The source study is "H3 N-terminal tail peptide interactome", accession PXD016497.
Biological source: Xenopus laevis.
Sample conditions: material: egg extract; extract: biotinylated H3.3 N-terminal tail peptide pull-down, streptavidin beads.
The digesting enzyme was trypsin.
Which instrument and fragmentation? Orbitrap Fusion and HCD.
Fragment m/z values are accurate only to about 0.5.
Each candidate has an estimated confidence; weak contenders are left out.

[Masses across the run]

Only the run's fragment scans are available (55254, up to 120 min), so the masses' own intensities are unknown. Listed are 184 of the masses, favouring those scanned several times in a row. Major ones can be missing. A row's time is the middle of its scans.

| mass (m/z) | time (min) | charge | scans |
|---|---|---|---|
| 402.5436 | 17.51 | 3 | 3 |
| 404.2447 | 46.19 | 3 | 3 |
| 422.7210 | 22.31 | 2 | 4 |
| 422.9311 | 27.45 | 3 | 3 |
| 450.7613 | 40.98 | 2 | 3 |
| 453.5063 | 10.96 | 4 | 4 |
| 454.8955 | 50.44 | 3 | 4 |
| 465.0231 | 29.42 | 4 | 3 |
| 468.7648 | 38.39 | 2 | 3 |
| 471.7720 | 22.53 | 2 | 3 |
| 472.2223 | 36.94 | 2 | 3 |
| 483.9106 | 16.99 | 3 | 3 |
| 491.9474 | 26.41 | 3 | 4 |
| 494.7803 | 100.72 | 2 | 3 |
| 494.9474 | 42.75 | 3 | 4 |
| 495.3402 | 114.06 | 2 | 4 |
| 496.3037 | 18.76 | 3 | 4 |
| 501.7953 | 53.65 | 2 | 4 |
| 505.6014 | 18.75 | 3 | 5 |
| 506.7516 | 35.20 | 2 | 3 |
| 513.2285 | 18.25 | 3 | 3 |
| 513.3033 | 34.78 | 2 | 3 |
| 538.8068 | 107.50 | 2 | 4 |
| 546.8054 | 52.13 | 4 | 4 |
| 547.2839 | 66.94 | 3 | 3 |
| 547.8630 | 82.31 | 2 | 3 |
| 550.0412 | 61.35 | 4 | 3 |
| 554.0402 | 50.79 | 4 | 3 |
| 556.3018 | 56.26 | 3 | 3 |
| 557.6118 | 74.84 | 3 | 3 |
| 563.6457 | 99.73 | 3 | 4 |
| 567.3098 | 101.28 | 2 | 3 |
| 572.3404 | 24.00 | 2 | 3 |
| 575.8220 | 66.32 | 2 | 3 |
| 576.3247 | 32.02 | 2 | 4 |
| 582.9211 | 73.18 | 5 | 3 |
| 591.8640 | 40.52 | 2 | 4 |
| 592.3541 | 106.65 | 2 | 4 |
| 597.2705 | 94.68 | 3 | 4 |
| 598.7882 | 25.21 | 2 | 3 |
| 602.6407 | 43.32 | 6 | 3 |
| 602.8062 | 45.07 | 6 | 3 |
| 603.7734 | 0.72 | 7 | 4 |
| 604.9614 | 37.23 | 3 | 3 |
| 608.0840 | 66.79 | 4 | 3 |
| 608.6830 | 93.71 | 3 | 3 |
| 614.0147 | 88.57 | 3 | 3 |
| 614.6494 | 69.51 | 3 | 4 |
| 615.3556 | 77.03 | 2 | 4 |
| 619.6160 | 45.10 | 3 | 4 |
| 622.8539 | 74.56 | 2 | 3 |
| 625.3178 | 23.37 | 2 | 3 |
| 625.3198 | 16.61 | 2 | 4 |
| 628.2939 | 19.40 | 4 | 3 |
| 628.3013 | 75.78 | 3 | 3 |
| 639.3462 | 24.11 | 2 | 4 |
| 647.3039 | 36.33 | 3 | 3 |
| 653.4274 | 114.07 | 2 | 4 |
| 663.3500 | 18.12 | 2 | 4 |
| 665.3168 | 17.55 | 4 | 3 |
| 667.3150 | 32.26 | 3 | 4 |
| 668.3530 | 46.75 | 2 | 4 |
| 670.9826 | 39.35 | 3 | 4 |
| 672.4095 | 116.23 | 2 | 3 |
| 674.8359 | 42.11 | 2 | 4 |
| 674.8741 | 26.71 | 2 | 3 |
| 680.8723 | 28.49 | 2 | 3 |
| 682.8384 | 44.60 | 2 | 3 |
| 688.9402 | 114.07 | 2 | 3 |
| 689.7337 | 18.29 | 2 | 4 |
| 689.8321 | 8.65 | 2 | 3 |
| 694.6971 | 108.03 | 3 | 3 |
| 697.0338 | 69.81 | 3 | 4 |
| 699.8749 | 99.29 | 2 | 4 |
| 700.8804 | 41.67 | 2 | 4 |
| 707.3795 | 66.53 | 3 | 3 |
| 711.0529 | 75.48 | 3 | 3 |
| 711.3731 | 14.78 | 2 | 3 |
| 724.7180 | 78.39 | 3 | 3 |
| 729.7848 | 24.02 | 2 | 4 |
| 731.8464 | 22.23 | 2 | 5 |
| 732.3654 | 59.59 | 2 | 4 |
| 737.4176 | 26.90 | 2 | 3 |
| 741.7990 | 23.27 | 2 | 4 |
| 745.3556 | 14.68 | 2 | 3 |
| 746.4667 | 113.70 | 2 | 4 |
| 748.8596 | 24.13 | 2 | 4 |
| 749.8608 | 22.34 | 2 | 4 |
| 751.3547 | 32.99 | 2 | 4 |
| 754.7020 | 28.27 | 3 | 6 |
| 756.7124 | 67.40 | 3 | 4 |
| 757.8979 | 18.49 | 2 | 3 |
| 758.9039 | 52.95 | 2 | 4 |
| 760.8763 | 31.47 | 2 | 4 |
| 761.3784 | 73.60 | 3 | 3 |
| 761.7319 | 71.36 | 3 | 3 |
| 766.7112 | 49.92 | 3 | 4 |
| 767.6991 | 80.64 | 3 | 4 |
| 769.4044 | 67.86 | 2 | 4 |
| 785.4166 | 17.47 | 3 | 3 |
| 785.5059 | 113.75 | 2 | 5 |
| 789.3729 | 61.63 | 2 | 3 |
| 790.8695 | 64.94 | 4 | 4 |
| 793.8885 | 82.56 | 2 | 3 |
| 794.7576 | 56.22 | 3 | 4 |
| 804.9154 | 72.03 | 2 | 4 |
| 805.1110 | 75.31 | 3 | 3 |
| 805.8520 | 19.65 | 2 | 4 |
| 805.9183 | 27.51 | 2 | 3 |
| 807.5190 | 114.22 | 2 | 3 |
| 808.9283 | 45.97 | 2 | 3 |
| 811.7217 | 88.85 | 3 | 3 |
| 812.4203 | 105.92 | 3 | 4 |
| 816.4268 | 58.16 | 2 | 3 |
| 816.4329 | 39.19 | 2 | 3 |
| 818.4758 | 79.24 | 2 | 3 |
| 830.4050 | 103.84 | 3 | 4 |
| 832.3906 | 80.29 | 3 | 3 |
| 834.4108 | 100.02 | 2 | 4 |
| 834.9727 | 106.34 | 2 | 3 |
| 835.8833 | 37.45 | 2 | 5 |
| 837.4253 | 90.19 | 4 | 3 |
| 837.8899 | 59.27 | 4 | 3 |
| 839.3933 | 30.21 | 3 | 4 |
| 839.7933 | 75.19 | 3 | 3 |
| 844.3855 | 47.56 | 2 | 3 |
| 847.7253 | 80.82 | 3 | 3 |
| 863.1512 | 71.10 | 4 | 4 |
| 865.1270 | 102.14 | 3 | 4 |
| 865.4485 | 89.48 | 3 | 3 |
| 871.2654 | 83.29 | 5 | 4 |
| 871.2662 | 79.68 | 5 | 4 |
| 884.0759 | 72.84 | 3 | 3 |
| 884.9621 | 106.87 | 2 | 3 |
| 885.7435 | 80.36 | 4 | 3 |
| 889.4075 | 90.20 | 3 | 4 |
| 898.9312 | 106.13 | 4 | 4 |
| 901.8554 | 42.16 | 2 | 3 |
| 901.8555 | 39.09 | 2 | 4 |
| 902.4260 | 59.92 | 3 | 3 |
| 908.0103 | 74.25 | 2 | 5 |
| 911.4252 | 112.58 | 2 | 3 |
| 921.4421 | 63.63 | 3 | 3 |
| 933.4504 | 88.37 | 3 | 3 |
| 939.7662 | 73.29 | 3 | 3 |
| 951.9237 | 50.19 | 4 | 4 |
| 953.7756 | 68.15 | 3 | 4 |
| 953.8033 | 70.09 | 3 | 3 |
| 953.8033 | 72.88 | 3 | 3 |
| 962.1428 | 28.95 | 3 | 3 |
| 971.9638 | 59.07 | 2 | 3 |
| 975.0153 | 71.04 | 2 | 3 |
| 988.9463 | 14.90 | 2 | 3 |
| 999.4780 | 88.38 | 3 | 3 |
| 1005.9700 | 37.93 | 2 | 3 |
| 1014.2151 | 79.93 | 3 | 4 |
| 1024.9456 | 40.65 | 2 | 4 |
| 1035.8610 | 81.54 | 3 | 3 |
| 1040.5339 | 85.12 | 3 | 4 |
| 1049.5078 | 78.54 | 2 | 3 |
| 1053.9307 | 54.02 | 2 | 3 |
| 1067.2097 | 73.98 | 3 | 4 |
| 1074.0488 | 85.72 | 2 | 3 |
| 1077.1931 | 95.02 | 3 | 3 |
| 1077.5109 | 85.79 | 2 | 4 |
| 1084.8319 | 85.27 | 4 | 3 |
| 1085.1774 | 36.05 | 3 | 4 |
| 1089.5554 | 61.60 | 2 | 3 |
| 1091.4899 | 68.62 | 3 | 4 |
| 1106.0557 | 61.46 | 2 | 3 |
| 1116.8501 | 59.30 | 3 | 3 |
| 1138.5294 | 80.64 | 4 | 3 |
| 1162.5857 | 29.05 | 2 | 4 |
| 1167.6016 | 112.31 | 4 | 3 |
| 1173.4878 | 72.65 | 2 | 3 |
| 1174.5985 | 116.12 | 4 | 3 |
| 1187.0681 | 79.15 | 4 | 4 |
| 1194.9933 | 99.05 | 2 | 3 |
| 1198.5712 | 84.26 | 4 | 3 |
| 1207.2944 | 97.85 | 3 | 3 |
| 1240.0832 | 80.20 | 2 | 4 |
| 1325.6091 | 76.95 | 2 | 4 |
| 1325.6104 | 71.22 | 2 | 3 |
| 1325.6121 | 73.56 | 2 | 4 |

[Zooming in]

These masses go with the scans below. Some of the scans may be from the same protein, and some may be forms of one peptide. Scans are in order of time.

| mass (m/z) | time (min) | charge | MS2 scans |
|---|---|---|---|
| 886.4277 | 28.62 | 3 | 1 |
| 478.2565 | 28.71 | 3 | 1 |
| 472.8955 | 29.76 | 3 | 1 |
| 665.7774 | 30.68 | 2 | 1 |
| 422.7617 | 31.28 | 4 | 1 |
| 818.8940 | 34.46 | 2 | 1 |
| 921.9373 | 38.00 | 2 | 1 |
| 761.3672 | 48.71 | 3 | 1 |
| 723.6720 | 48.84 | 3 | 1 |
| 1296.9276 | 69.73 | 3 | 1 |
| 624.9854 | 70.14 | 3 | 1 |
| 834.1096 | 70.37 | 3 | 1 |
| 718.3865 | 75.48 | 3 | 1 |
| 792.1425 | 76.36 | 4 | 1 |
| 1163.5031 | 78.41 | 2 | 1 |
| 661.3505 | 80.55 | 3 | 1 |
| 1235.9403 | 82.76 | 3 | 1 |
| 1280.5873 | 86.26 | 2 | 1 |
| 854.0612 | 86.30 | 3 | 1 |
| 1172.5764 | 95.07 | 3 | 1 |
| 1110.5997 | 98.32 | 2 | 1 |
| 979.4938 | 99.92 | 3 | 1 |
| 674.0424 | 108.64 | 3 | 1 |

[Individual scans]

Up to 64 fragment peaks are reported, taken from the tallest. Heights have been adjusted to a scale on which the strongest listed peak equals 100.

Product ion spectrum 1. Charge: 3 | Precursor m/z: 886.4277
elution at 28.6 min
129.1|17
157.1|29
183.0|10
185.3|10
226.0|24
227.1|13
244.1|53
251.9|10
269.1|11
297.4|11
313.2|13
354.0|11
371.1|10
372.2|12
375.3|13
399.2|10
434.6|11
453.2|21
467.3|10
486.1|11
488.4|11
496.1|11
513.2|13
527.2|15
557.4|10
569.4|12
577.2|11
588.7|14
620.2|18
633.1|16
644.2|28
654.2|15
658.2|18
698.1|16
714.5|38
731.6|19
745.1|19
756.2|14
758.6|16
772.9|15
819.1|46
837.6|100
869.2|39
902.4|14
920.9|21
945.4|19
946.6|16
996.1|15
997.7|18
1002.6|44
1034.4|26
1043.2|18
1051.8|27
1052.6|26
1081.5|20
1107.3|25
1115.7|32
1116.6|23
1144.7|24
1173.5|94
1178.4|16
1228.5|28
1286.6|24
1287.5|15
Fragment annotation: y2 = 244.1; y3 = 372.2; y6^2 = 375.3; y10 = 1286.6; y15^2 = 945.4; y16^2 = 1002.6; y18^2 = 1115.7; y19^2 = 1144.7; y20^2 = 1173.5; b2 = 185.3; b3 = 313.2; b7 = 654.2; y1-H2O = 129.1; a5 = 399.2; a2 or b3^2 = 157.1; y10+i = 1287.5
Hits:
1. LAQGGQVNLDMEDHRDEDYVKPK, probability 99%
From: NSFL1 cofactor p47 (nsfl1c.L, Q7ZYT4)

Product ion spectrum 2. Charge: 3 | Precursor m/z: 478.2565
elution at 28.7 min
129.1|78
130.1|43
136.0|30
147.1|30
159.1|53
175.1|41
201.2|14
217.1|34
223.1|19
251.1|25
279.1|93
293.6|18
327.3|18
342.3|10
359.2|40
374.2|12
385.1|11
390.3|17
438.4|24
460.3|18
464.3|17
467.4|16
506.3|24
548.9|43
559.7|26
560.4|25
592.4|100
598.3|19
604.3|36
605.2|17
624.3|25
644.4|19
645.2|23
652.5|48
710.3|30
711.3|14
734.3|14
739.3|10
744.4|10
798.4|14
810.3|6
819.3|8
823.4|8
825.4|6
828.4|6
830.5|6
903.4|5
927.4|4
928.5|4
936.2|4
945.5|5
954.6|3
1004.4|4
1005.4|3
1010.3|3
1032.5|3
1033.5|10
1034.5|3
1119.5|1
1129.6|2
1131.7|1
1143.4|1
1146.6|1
Fragment annotation: y1 = 175.1; y3 = 359.2; y4 = 506.3; y6 = 734.3; y9^2 = 559.7; y10^2 = 624.3; y11^2 = 652.5; b5^2 = 293.6; b7 = 828.4; b8 = 927.4; b8^2 = 464.3; y7-NH3 = 830.5; b7-H2O = 810.3; a2 = 159.1
Hits:
1. [Acetyl]-SGKDRIEVFPSR, probability 99%
From: V-type proton ATPase subunit D (XELAEV_18040150mg, A0A974C902)

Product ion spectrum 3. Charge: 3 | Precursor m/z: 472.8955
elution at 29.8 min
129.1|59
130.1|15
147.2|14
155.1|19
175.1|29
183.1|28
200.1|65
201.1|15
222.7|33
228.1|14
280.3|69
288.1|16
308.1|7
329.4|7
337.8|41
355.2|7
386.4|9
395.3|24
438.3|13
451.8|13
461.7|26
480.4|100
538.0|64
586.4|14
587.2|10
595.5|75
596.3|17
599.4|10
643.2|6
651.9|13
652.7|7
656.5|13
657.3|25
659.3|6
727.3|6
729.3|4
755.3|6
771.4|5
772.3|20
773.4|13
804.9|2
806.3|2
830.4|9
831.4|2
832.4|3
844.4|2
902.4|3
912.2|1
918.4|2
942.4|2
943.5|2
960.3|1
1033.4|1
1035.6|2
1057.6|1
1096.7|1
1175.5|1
Fragment annotation: y1 = 175.1; y2 = 288.1; y3^2 = 222.7; y4^2 = 280.3; y5^2 = 337.8; y6^2 = 395.3; y7 = 902.4; y7^2 = 451.8; y8^2 = 480.4; y9^2 = 538.0; y10^2 = 595.5; y11^2 = 651.9; b2 = 228.1; y5-NH3 = 657.3; y6-H2O = 771.4; y6-NH3 = 772.3; y6-H2O^2 = 386.4; y8-NH3 = 942.4; y10-H2O^2 = 586.4; a2 = 200.1
Hits:
1. NLDDGIDDDRLR, probability 99%
From: Embryonic polyadenylate-binding protein B (epabp-b, Q6GR16) (or a close relative)

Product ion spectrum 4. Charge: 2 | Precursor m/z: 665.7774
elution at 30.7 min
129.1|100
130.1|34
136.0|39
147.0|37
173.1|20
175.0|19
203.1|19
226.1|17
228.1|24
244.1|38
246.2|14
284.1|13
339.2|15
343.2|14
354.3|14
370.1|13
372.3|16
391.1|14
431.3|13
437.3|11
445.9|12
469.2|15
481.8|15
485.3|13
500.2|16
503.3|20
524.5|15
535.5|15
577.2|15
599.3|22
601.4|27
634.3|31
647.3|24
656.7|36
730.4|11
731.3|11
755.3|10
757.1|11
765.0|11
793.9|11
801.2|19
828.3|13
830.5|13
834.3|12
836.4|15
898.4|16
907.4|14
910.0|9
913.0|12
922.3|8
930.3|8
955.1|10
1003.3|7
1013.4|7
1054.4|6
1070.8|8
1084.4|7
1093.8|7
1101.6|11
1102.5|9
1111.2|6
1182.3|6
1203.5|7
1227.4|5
Fragment annotation: nothing assigned
Hits: not identified

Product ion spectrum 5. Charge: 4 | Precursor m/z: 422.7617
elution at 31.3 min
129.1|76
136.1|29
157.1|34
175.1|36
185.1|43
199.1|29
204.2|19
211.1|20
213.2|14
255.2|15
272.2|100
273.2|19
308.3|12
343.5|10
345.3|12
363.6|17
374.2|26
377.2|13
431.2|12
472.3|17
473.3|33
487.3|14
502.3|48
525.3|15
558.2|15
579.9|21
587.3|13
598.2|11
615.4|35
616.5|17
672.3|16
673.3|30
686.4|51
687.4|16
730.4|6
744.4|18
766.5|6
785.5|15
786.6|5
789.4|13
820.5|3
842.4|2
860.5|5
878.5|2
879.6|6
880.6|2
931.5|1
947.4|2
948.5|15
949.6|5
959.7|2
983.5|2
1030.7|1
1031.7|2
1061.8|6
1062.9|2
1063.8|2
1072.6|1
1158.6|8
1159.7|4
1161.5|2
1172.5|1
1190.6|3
Fragment annotation: y3 = 431.2; y4 = 502.3; y5 = 615.4; y5^2 = 308.3; y6 = 686.4; y7 = 785.5; y8 = 948.5; y9 = 1061.8; y10 = 1158.6; y10^2 = 579.9; y14^3 = 525.3; b2 = 213.2; b10 = 1072.6; y1-H2O = 129.1; b9-H2O = 983.5; a2 = 185.1; a3 = 272.2; immonium Y = 136.1; y5+i = 616.5; y6+i = 687.4; y7+i = 786.6; y8+i = 949.6; y9+i = 1062.9; y10+i = 1159.7
Hits:
1. IVSTKPLYVALAQRK via the M+1 peak, probability 99%
From: Embryonic polyadenylate-binding protein B (epabp-b, Q6GR16) (or a close relative)

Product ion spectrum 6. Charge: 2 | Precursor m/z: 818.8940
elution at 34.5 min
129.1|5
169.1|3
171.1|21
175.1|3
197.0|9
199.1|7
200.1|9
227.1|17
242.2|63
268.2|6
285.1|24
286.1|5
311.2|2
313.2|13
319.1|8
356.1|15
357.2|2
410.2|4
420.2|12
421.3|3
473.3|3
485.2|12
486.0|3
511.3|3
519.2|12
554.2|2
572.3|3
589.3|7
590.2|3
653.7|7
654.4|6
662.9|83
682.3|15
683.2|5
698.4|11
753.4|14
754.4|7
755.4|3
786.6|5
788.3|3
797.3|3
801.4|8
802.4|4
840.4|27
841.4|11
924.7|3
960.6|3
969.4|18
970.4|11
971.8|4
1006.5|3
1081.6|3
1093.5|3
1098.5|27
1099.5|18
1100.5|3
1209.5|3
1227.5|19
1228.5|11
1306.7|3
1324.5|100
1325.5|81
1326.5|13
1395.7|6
Fragment annotation: y1 = 175.1; y3 = 319.1; y4 = 420.2; y5 = 519.2; y6 = 682.3; y7 = 753.4; y8 = 840.4; y9 = 969.4; y9^2 = 485.2; y10 = 1098.5; y11 = 1227.5; y12 = 1324.5; y12^2 = 662.9; y13 = 1395.7; y13^2 = 698.4; b2 = 171.1; b3 = 242.2; b4 = 313.2; b5 = 410.2; b8 = 797.3; y11-H2O = 1209.5; y12-H2O = 1306.7; a4 = 285.1; a6 = 511.3; y4+i = 421.3; y6+i = 683.2; y7+i = 754.4; y8+i = 841.4; y9+i = 970.4; y10+i = 1099.5; y11+i = 1228.5; y12+i = 1325.5
Hits:
1. LGAAPEEESAYVTGSR, probability 99%
From: NSFL1 cofactor p47 (nsfl1c.L, Q7ZYT4)

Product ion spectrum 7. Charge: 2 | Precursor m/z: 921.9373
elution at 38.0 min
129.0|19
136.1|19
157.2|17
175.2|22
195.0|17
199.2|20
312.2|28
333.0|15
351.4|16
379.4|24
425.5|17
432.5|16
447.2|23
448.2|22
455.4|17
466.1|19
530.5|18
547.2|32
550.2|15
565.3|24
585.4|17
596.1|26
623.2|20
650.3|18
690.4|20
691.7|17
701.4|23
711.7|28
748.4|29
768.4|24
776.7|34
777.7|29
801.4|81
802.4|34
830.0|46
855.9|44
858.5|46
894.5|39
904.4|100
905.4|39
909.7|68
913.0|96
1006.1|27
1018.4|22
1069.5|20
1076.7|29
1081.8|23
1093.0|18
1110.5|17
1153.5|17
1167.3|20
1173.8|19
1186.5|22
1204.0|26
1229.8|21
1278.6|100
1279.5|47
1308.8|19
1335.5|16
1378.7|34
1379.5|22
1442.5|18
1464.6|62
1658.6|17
Fragment annotation: y1 = 175.2; y6 = 690.4; y9 = 1076.7; y11 = 1278.6; y13 = 1464.6; y14^2 = 801.4; y15 = 1658.6; y15^2 = 830.0; b4 = 379.4; b6 = 565.3; b11 = 1153.5; b14 = 1442.5; b6-H2O = 547.2; a4 = 351.4; a2 or y1-H2O = 157.2; prec-H2O^2 = 913.0; y11+i = 1279.5
Hits:
1. ALGHSVSDEQEACDIIR, probability 99%
From: Dolichyl-diphosphooligosaccharide--protein glycosyltransferase subunit 2 (rpn2.S, A0A8J0TXB6)

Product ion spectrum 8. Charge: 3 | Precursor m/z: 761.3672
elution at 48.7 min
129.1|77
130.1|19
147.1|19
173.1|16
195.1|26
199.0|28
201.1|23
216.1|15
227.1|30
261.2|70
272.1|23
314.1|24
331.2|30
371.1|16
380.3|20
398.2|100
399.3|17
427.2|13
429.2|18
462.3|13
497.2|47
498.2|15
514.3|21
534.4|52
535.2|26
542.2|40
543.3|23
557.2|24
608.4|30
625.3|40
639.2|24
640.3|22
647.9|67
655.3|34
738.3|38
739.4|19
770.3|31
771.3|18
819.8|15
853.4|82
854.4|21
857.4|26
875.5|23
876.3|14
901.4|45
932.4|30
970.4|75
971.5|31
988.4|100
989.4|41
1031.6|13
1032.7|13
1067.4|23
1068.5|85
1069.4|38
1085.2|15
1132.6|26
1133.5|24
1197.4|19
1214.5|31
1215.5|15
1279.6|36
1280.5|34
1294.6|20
Fragment annotation: y1 = 147.1; y3 = 261.2; y4 = 398.2; y5 = 497.2; y6 = 625.3; y7 = 738.3; y8 = 853.4; y8^2 = 427.2; y11 = 1197.4; y12 = 1294.6; y12^2 = 647.9; y20^2 = 1085.2; b2 = 201.1; b5 = 542.2; b5^2 = 272.1; b6 = 655.3; b7 = 770.3; b8 = 901.4; b9 = 988.4; b11 = 1214.5; y1-H2O = 129.1; b9-H2O = 970.4; b10-H2O = 1067.4; a2 = 173.1; b10-H2O^2 or y10^2 = 534.4; y10 or b20^2 = 1068.5; y4+i = 399.3; y5+i = 498.2; y7+i = 739.4; b7+i = 771.3; y8+i = 854.4; b9-H2O+i = 971.5; b9+i = 989.4; b11+i = 1215.5
Hits:
1. ISFGHIDMSPESQDLQVHGGK, probability 99%
From: MGC82602 protein (MGC82602, Q6GPU5)

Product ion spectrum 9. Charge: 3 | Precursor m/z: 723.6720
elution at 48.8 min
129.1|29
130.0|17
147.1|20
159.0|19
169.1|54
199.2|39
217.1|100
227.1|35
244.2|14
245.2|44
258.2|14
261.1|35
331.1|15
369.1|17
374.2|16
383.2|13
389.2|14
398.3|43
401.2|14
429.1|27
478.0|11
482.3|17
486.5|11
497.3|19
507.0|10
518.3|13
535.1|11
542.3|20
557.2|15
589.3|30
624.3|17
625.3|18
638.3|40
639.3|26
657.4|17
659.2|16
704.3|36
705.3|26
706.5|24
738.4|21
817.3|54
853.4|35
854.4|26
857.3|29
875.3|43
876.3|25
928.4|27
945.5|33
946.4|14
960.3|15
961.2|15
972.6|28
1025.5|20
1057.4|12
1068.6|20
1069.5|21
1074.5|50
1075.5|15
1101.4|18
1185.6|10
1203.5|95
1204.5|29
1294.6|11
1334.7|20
Relative to scan 8, the neutral mass is about 113.09 Da lighter. Shared peaks include scan 8's y1, y3, y4, y5, y6, y7, y8 and y12. Shifted by that mass: that scan's b5 to 429.1 (b4 here), b7 to 657.4 (b6 here), b9 to 875.3 (b8 here), b11 to 1101.4 (b10 here).
Fragment annotation: y1 = 147.1; y3 = 261.1; y4 = 398.3; y5 = 497.3; y6 = 625.3; y7 = 738.4; y8 = 853.4; y10 = 1068.6; y10^2 = 535.1; y12 = 1294.6; b4 = 429.1; b6 = 657.4; b8 = 875.3; b10 = 1101.4; b12^2 = 659.2; y1-H2O = 129.1; b2-H2O = 217.1; b8-H2O = 857.3; a4 = 401.2; b5 or b10-H2O^2 = 542.3; b8+i = 876.3
Hits:
1. SFGHIDMSPESQDLQVHGGK, probability 99%
From: MGC82602 protein (MGC82602, Q6GPU5)

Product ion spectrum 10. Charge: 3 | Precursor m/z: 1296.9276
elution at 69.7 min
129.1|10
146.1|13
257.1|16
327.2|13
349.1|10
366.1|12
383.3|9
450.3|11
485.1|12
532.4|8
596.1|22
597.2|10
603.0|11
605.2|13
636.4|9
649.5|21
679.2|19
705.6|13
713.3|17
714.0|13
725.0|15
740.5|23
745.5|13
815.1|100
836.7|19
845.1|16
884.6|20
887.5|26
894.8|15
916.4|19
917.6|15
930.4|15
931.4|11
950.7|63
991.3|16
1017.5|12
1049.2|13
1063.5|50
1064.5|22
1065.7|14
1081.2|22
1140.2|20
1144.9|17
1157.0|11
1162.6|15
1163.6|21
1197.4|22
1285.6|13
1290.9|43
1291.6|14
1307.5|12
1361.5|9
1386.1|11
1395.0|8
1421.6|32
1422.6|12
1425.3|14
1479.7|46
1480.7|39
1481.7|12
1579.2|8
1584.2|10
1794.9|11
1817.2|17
Fragment annotation: y3 = 349.1; y7 = 815.1; y8 = 916.4; y9 = 1063.5; y9^2 = 532.4; y10 = 1162.6; y16 = 1794.9; y21^2 = 1197.4; y25^2 = 1421.6; y28^2 = 1579.2; y31^3 = 1163.6; y33^2 = 1817.2; b2 = 257.1; b24^2 = 1307.5; b3-NH3 = 327.2; b4-H2O = 383.3; b9-H2O = 930.4; prec-H2O^3 = 1290.9; b9-H2O+i = 931.4; y9+i = 1064.5
Hits:
1. QQSGTETDTVTFEASQQQQN[Deamidated]FGEALVFTNSQHSSR, probability 40%
2. QQSGTETDTVTFEASQQQ[Deamidated]QNFGEALVFTNSQHSSR, probability 10%
3. QQSGTETDTVTFEASQQQQNFGEALVFTNSQHSSR via the M+1 peak, probability 10%
4. QQSGTETDTVTFEASQQ[Deamidated]QQNFGEALVFTNSQHSSR, probability 5%
From: UBA domain-containing protein (XELAEV_18000138mg, A0A974BQT3), if the peptide is right

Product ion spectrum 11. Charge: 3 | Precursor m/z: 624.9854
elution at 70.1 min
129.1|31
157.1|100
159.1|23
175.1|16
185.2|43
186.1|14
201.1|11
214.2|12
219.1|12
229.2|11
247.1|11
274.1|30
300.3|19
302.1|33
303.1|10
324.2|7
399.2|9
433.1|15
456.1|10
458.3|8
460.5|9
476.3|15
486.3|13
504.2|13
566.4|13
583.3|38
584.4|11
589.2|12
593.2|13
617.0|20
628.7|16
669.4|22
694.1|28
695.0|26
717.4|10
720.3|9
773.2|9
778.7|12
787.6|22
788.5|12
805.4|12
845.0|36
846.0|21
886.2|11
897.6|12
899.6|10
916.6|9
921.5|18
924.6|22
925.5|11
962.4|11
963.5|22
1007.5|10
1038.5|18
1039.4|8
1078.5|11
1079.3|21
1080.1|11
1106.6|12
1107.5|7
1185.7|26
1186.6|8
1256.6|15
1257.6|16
Fragment annotation: y5 = 583.3; y9 = 1038.5; y10 = 1185.7; y10^2 = 593.2; y11 = 1256.6; y13^2 = 787.6; y14^2 = 845.0; b2 = 185.2; b3 = 300.3; y1-H2O = 129.1; y5-NH3 = 566.4; a2 = 157.1; a5 = 589.2; y4 or b4 = 486.3; immonium W = 159.1; y5+i = 584.4; y9+i = 1039.4; y10+i = 1186.6
Hits:
1. AIDWMAFAERVPPNQK, probability 99%
From: ATP synthase subunit d, mitochondrial (atp5pd.L, Q6IRP7)

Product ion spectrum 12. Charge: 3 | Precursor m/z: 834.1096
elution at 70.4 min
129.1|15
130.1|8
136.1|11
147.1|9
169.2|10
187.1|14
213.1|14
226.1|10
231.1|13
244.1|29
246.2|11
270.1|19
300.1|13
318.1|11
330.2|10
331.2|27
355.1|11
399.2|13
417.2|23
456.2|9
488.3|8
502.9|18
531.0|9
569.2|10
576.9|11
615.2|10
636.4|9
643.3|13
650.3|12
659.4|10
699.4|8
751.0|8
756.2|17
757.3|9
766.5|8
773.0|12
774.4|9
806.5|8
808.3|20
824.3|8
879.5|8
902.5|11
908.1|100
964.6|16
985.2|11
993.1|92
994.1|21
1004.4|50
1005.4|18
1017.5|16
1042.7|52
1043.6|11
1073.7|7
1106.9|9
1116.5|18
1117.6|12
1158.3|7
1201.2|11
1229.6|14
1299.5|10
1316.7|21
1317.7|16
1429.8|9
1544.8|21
Fragment annotation: y1 = 147.1; y2 = 244.1; y3 = 331.2; y6 = 659.4; y6^2 = 330.2; y7 = 774.4; y8 = 902.5; y9 = 1017.5; y10 = 1116.5; y11 = 1229.6; y12 = 1316.7; y13 = 1429.8; y14 = 1544.8; y14^2 = 773.0; y16^2 = 879.5; y17^2 = 908.1; y18^2 = 964.6; y19^2 = 993.1; y20^2 = 1042.7; y23^2 = 1201.2; b2 = 187.1; b4 = 417.2; b13^2 = 636.4; y1-H2O = 129.1; y2-H2O = 226.1; b2-H2O = 169.2; b3-H2O = 270.1; b4-H2O = 399.2; y10+i = 1117.6; y12+i = 1317.7
Hits:
1. VSTEVGIGNVDLSIVDKDQSISPK, probability 99%
From: Dolichyl-diphosphooligosaccharide--protein glycosyltransferase subunit 2 (rpn2.S, A0A8J0TXB6)

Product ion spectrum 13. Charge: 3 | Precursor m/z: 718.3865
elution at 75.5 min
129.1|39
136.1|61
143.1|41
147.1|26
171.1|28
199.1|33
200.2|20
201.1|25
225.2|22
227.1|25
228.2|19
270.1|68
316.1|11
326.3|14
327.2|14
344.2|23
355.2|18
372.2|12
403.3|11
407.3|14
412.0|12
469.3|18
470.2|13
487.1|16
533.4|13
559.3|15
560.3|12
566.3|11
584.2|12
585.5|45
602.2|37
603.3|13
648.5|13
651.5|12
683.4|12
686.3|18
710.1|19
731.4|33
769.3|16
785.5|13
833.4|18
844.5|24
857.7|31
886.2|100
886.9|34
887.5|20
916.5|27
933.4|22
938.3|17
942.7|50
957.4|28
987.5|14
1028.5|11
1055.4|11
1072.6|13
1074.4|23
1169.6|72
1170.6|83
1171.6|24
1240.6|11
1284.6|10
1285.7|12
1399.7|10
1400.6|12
Fragment annotation: y1 = 147.1; y5 = 602.2; y6 = 731.4; y7 = 844.5; y8 = 957.4; y9 = 1072.6; y10 = 1169.6; y10^2 = 585.5; y11 = 1284.6; y12 = 1399.7; y14^2 = 785.5; y16^2 = 857.7; y17^2 = 886.2; y18^2 = 942.7; b3 = 270.1; b7 = 584.2; y3-NH3 = 372.2; b7-H2O = 566.3; a4 = 355.2; a6 = 469.3; a2 or y1-H2O = 129.1; y5+i = 603.3
Hits:
1. VGIIGGSGLDDPDILEGRLEK, probability 99%
From: S-methyl-5'-thioadenosine phosphorylase (mtap.L, A0A1L8HXY5)

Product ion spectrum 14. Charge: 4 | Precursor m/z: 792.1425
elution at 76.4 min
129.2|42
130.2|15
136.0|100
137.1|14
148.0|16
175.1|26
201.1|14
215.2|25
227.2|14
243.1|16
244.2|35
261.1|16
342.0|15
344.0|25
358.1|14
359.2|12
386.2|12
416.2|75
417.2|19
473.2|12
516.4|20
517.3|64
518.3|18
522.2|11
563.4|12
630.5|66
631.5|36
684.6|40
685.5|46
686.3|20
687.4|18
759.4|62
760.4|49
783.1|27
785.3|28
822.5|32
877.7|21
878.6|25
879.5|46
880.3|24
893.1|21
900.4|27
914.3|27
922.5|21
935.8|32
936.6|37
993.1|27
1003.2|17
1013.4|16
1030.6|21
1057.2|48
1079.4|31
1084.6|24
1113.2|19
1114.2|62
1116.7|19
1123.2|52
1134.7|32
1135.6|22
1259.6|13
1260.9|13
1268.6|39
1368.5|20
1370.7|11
Fragment annotation: y1 = 175.1; y4 = 416.2; y5 = 517.3; y6 = 630.5; y7 = 759.4; y8 = 922.5; y20^2 = 1134.7; b2 = 244.2; b3 = 358.1; b8 = 785.3; b13 = 1370.7; b16^2 = 900.4; b18^2 = 993.1; b20^2 = 1079.4; b23^2 = 1268.6; b26^3 = 936.6; b23-H2O^2 = 1259.6; y13^2 or b7 = 684.6; immonium Y = 136.0; y4+i = 417.2; y5+i = 518.3; y6+i = 631.5
Hits:
1. KDNVAGVTLPVFEHYQEGGDSYELTGLAR, probability 99%
From: V-type proton ATPase subunit D (XELAEV_18040150mg, A0A974C902)

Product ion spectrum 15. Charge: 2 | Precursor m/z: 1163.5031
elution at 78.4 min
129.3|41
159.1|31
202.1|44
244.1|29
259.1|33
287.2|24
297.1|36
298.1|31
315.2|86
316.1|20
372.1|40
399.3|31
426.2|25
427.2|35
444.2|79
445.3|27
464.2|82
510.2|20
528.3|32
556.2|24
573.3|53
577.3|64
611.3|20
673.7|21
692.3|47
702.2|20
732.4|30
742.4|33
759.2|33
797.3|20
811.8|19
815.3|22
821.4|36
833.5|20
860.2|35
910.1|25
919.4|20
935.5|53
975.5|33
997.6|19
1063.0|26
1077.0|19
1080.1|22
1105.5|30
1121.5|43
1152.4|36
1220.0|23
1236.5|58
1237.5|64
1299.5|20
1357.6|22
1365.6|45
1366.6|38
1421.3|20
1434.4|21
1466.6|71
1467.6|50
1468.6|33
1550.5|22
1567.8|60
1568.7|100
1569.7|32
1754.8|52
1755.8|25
Fragment annotation: y4 = 464.2; y5 = 577.3; y6 = 692.3; y7 = 821.4; y8 = 935.5; y9 = 1121.5; y10 = 1236.5; y11 = 1365.6; y12 = 1466.6; y13 = 1567.8; y17^2 = 1063.0; b2 = 202.1; b3 = 315.2; b4 = 444.2; b5 = 573.3; b6 = 759.2; b7 = 860.2; y16-H2O^2 = 997.6; b3-H2O = 297.1; b4-H2O = 426.2; b4-NH3 = 427.2; b5-NH3 = 556.2; a3 = 287.2; immonium W = 159.1; b4+i = 445.3; y11+i = 1366.6; y12+i = 1467.6
Hits:
1. NSLEEWTTEDWNEDLSETK, probability 99%
From: UBA domain-containing protein (XELAEV_18000138mg, A0A974BQT3)

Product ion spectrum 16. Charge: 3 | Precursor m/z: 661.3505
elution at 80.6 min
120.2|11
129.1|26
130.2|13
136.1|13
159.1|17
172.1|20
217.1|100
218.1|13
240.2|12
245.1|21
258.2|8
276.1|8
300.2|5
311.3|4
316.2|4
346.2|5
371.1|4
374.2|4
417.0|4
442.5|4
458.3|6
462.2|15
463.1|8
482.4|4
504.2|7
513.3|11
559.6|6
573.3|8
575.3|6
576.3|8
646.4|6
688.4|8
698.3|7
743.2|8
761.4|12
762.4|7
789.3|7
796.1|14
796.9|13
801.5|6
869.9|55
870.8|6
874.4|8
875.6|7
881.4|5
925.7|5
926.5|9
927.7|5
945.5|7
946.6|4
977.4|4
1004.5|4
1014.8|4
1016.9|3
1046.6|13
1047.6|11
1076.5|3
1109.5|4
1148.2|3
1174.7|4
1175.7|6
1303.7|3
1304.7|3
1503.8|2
Fragment annotation: y2 = 276.1; y3 = 462.2; y4 = 575.3; y6 = 761.4; y7 = 874.4; y8 = 945.5; y9 = 1046.6; y10 = 1174.7; y11 = 1303.7; y12^2 = 688.4; y13 = 1503.8; y14^2 = 796.1; y15^2 = 869.9; b2 = 245.1; b4^2 = 240.2; y1-H2O = 129.1; y2-H2O = 258.2; b3-H2O = 374.2; a2 = 217.1; immonium F = 120.2; immonium W = 159.1; y6+i = 762.4; y8+i = 946.6; y9+i = 1047.6
Hits:
1. MIFSEAEKTAIVSLWEK, probability 99%
From: MGC82602 protein (MGC82602, Q6GPU5)

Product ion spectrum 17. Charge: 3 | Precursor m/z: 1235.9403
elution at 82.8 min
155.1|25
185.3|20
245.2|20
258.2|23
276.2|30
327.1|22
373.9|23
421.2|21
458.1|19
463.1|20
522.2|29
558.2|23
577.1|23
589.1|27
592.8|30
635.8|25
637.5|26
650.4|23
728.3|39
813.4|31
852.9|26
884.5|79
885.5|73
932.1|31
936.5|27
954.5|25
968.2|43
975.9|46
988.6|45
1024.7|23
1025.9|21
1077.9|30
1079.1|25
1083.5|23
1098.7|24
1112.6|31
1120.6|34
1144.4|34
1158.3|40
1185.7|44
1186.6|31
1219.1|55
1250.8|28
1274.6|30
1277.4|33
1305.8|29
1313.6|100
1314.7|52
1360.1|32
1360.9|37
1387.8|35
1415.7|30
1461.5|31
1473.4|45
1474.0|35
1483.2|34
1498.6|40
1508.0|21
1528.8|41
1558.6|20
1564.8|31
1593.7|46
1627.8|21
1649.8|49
Fragment annotation: y3 = 421.2; y4 = 522.2; y5 = 650.4; y7 = 884.5; y9 = 1098.7; y10 = 1185.7; y12 = 1313.6; y14 = 1528.8; y15 = 1627.8; b2 = 155.1; b6 = 589.1; b8 = 813.4; b12 = 1274.6; b13 = 1387.8; b17^2 = 932.1; b26^2 = 1360.9; y10+i = 1186.6; y12+i = 1314.7
Hits:
1. GPFTADSHQN[Deamidated]FALSFQLTDVNTGASLTPHQTFVR, probability 50%
2. GPFTADSHQ[Deamidated]NFALSFQLTDVNTGASLTPHQTFVR, probability 20%
3. GPFTADSHQNFALSFQLTDVNTGASLTPHQTFVR via the M+1 peak, probability 15%
Either deamidation, or the instrument picked a heavier isotope.
From: a variant or close relative of Dolichyl-diphosphooligosaccharide--protein glycosyltransferase subunit 2 (rpn2.S, A0A8J0TXB6)

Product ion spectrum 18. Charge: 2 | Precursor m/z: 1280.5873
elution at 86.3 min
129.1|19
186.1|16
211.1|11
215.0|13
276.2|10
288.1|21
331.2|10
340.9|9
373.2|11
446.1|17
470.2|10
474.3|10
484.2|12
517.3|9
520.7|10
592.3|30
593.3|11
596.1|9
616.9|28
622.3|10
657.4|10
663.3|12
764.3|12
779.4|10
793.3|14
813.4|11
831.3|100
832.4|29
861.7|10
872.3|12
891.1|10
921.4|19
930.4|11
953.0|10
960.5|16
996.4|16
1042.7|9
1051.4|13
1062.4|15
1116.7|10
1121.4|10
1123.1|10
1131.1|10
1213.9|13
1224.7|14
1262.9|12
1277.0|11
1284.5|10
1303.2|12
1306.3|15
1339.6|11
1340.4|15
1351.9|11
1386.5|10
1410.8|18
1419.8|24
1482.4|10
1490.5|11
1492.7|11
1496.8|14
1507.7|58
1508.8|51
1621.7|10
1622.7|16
Fragment annotation: y6 = 592.3; y7 = 663.3; y9 = 831.3; y10 = 960.5; y12 = 1224.7; y13 = 1339.6; y15 = 1507.7; y16 = 1621.7; b6 = 622.3; y1-H2O = 129.1; y2-H2O = 186.1; b3-H2O = 288.1; b9-H2O = 921.4; a8 = 764.3; b5-NH3 or y5-NH3 = 474.3; y6+i = 593.3; y9+i = 832.4; y15+i = 1508.8
Hits:
1. FSAQGMGIFNPADYTEPAATDATGK, probability 90%
From: UBA domain-containing protein (XELAEV_18000138mg, A0A974BQT3)

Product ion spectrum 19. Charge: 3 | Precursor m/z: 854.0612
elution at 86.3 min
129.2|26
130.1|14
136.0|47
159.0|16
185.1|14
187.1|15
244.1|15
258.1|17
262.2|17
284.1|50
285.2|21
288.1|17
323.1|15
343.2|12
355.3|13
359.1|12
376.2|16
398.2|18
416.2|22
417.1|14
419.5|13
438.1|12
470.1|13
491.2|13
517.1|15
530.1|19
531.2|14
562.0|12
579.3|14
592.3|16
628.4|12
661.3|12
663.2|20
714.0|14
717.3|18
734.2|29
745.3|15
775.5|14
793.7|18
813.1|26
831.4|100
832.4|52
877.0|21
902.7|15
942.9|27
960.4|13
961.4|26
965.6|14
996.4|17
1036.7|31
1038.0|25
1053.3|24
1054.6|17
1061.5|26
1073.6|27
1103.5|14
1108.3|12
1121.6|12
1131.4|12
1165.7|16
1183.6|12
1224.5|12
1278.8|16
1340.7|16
The same neutral mass as scan 18, at another charge and at about the same time. Recurring here: scan 18's y6, y7, y9, y10 and y12.
Fragment annotation: y4 = 376.2; y6 = 592.3; y7 = 663.2; y8 = 734.2; y9 = 831.4; y10 = 960.4; y11 = 1061.5; y12 = 1224.5; b10 = 1053.3; y8-NH3 = 717.3; y15-H2O^2 = 745.3; y9^2 or b4-H2O = 416.2; y5 or b5 = 491.2; immonium Y = 136.0; y9+i = 832.4
Hits:
1. FSAQGMGIFNPADYTEPAATDATGK, probability 90%
From: UBA domain-containing protein (XELAEV_18000138mg, A0A974BQT3)

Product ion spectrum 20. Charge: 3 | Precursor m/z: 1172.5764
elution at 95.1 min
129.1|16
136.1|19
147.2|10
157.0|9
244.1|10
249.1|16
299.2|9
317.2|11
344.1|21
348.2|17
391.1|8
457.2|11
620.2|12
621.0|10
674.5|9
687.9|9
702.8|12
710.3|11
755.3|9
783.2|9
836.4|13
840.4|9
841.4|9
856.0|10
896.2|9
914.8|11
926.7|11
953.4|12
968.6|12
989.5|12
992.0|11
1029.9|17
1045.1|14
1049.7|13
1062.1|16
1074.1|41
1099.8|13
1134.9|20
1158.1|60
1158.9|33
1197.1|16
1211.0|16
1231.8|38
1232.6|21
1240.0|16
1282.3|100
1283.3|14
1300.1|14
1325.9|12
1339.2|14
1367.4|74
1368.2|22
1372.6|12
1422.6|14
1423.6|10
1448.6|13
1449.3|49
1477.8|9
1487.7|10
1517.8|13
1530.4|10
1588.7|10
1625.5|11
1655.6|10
Fragment annotation: y1 = 147.2; y3 = 317.2; y8 = 836.4; y22^2 = 1074.1; y24^2 = 1158.1; y25^2 = 1231.8; y26^2 = 1282.3; y27^2 = 1339.2; y28^2 = 1367.4; y30^2 = 1530.4; b4 = 457.2; b5 = 620.2; b6 = 783.2; b7 = 840.4; b8 = 953.4; b24^2 = 1240.0; y1-H2O = 129.1; y3-H2O = 299.2; y16-H2O = 1588.7; a6 = 755.3; y29^2 or b13-H2O = 1448.6; immonium Y = 136.1
Hits:
1. LPMDYYGITFPAPATLTGRDGGLASNPYSGDVAK, probability 90%
From: UBA domain-containing protein (XELAEV_18000138mg, A0A974BQT3)

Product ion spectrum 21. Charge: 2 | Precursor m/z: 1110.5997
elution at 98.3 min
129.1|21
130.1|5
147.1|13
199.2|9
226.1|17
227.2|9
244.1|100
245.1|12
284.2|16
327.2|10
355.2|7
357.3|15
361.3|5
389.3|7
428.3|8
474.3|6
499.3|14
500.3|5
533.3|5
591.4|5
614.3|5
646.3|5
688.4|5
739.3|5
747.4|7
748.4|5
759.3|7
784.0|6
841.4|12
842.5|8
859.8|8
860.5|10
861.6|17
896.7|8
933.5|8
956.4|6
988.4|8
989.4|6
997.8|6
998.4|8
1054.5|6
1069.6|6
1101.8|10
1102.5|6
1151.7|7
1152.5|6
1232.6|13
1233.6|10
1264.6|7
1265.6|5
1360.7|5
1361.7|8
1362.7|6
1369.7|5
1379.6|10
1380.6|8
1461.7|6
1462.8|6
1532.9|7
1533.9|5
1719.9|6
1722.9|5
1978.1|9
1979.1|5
Fragment annotation: y1 = 147.1; y2 = 244.1; y3 = 357.3; y4 = 428.3; y5 = 499.3; y6 = 614.3; y8 = 841.4; y9 = 956.4; y10 = 1069.6; y11 = 1232.6; y12 = 1360.7; y13 = 1461.7; y14 = 1532.9; y17^2 = 933.5; y19^2 = 997.8; b2 = 227.2; b3 = 284.2; b4 = 355.2; b7 = 688.4; b8 = 759.3; b9 = 860.5; b11 = 1151.7; b12 = 1264.6; b13 = 1379.6; b14^2 = 747.4; b16^2 = 861.6; y1-H2O = 129.1; y2-H2O = 226.1; b13-H2O = 1361.7; a2 = 199.2; a4 = 327.2; a5 = 474.3; prec-H2O^2 = 1101.8; y5+i = 500.3; b11+i = 1152.5; y11+i = 1233.6; b12+i = 1265.6; b13+i = 1380.6; y13+i = 1462.8; y14+i = 1533.9
Hits:
1. LLGAFGEATKYLDNLDAALPK, probability 99%
From: MGC82602 protein (MGC82602, Q6GPU5)

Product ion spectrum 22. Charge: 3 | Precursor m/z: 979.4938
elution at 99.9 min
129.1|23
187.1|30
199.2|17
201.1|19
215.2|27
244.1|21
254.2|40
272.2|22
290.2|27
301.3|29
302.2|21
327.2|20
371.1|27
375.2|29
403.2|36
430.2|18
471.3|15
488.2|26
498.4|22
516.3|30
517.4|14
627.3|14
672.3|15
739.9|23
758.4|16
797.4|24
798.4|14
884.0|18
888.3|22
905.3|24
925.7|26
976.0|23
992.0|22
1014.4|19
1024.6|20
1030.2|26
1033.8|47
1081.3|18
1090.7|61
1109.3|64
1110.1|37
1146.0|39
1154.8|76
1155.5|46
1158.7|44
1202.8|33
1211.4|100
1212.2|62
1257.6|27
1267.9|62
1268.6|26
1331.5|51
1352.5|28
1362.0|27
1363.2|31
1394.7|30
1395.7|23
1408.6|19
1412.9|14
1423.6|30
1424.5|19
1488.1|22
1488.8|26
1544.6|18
Fragment annotation: y3 = 371.1; y7 = 797.4; y11 = 1257.6; y12 = 1394.7; y17^2 = 976.0; y18^2 = 1033.8; y20^2 = 1154.8; y21^2 = 1211.4; y22^2 = 1267.9; y24^2 = 1362.0; b2 = 215.2; b3 = 272.2; b4 = 403.2; b5 = 516.3; b7 = 758.4; b24^2 = 1352.5; y1-H2O = 129.1; y18-H2O^2 = 1024.6; y19-H2O^2 = 1081.3; b3-H2O = 254.2; b5-H2O = 498.4; a2 = 187.1; a3 = 244.1; a4 = 375.2; a5 = 488.2; b5+i = 517.4; y7+i = 798.4
Hits:
1. ITGMLLEIDNSELLHMLESPESLHSK, probability 99%
From: Embryonic polyadenylate-binding protein B (epabp-b, Q6GR16) (or a close relative)

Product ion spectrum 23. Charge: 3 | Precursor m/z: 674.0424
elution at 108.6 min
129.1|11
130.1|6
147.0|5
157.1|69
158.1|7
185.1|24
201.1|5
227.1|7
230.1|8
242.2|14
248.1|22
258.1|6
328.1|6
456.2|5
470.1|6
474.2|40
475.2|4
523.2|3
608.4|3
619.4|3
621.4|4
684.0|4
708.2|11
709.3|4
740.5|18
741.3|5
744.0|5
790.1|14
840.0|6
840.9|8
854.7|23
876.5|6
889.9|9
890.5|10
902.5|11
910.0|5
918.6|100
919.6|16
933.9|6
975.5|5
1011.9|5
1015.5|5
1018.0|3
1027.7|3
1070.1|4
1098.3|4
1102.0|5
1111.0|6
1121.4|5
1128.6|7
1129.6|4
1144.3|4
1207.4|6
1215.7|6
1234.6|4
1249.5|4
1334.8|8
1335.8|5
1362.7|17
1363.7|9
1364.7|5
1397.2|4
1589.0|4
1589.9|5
Fragment annotation: y1 = 147.0; y2 = 248.1; y4 = 474.2; y5 = 621.4; y6 = 708.2; y10^2 = 619.4; y11^2 = 684.0; y12^2 = 740.5; y13^2 = 790.1; y14^2 = 854.7; y15^2 = 889.9; y16^2 = 918.6; y17^2 = 975.5; b2 = 185.1; b3 = 242.2; y1-H2O = 129.1; y2-H2O = 230.1; b6-H2O = 523.2; a2 = 157.1; y4+i = 475.2; y6+i = 709.3
Hits:
1. ALGAEVLERLFLSFPQ[Deamidated]TK, probability 98%
From: MGC82602 protein (MGC82602, Q6GPU5)

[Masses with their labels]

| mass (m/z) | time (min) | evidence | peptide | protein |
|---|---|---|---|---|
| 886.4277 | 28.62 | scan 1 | LAQGGQVNLDMEDHRDEDYVKPK | nsfl1c.L |
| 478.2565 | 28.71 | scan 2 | [Acetyl]-SGKDRIEVFPSR | V-type proton ATPase subunit D (A0A974C902) |
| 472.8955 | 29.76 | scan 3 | NLDDGIDDDRLR | epabp-b (or a close relative) |
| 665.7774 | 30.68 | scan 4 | no label | - |
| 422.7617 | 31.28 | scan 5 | IVSTKPLYVALAQRK via the M+1 peak | epabp-b (or a close relative) |
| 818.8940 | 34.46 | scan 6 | LGAAPEEESAYVTGSR | nsfl1c.L |
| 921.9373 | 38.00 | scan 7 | ALGHSVSDEQEACDIIR | rpn2.S |
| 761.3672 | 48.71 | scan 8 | ISFGHIDMSPESQDLQVHGGK | MGC82602 protein (Q6GPU5) |
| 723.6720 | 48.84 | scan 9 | SFGHIDMSPESQDLQVHGGK | MGC82602 protein (Q6GPU5) |
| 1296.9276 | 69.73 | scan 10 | QQSGTETDTVTFEASQQQQN[Deamidated]FGEALVFTNSQHSSR (only a guess) | UBA domain-containing protein (A0A974BQT3), if the peptide is right |
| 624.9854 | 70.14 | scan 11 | AIDWMAFAERVPPNQK | atp5pd.L |
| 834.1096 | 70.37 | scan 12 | VSTEVGIGNVDLSIVDKDQSISPK | rpn2.S |
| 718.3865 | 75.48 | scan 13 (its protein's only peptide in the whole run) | VGIIGGSGLDDPDILEGRLEK | mtap.L (rests on one peptide) |
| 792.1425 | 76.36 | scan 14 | KDNVAGVTLPVFEHYQEGGDSYELTGLAR | V-type proton ATPase subunit D (A0A974C902) |
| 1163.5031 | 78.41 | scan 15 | NSLEEWTTEDWNEDLSETK | UBA domain-containing protein (A0A974BQT3) |
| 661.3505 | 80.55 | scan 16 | MIFSEAEKTAIVSLWEK | MGC82602 protein (Q6GPU5) |
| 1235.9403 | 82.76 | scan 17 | GPFTADSHQN[Deamidated]FALSFQLTDVNTGASLTPHQTFVR (uncertain) | a variant or close relative of rpn2.S |
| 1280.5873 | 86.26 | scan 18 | FSAQGMGIFNPADYTEPAATDATGK | UBA domain-containing protein (A0A974BQT3) |
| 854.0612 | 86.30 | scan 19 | FSAQGMGIFNPADYTEPAATDATGK | UBA domain-containing protein (A0A974BQT3) |
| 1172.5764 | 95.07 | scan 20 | LPMDYYGITFPAPATLTGRDGGLASNPYSGDVAK | UBA domain-containing protein (A0A974BQT3) |
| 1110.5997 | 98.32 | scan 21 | LLGAFGEATKYLDNLDAALPK | MGC82602 protein (Q6GPU5) |
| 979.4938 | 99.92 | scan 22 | ITGMLLEIDNSELLHMLESPESLHSK | epabp-b (or a close relative) |
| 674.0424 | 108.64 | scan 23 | ALGAEVLERLFLSFPQ[Deamidated]TK | MGC82602 protein (Q6GPU5) |

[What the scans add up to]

- Scans 1 and 6: 2 peptides of NSFL1 cofactor p47 (nsfl1c.L, Q7ZYT4). These scans cover residues 157-172 and 225-247 of its 370 residues.
- Scans 2 and 14: 2 peptides of V-type proton ATPase subunit D (XELAEV_18040150mg, A0A974C902). These scans cover residues 64-75 and 160-188 of its 310 residues.
- Scans 3, 5 and 22: 3 peptides of Embryonic polyadenylate-binding protein B (epabp-b, Q6GR16). These scans cover residues 300-311, 357-371 and 578-603 of its 629 residues. Each could also come from a close relative.
- Scans 7, 12 and 17: 3 peptides of Dolichyl-diphosphooligosaccharide--protein glycosyltransferase subunit 2 (rpn2.S, A0A8J0TXB6) or of its close relatives.
- Scans 8, 9, 16, 21 and 23: 5 peptides of MGC82602 protein (MGC82602, Q6GPU5). These scans cover residues 1-17 and 24-83 of its 142 residues.
- Scans 15, 18, 19 and 20: 3 peptides of UBA domain-containing protein (XELAEV_18000138mg, A0A974BQT3). These scans cover residues 251-275, 307-325 and 897-930 of its 1184 residues. Scan 10 may belong here too.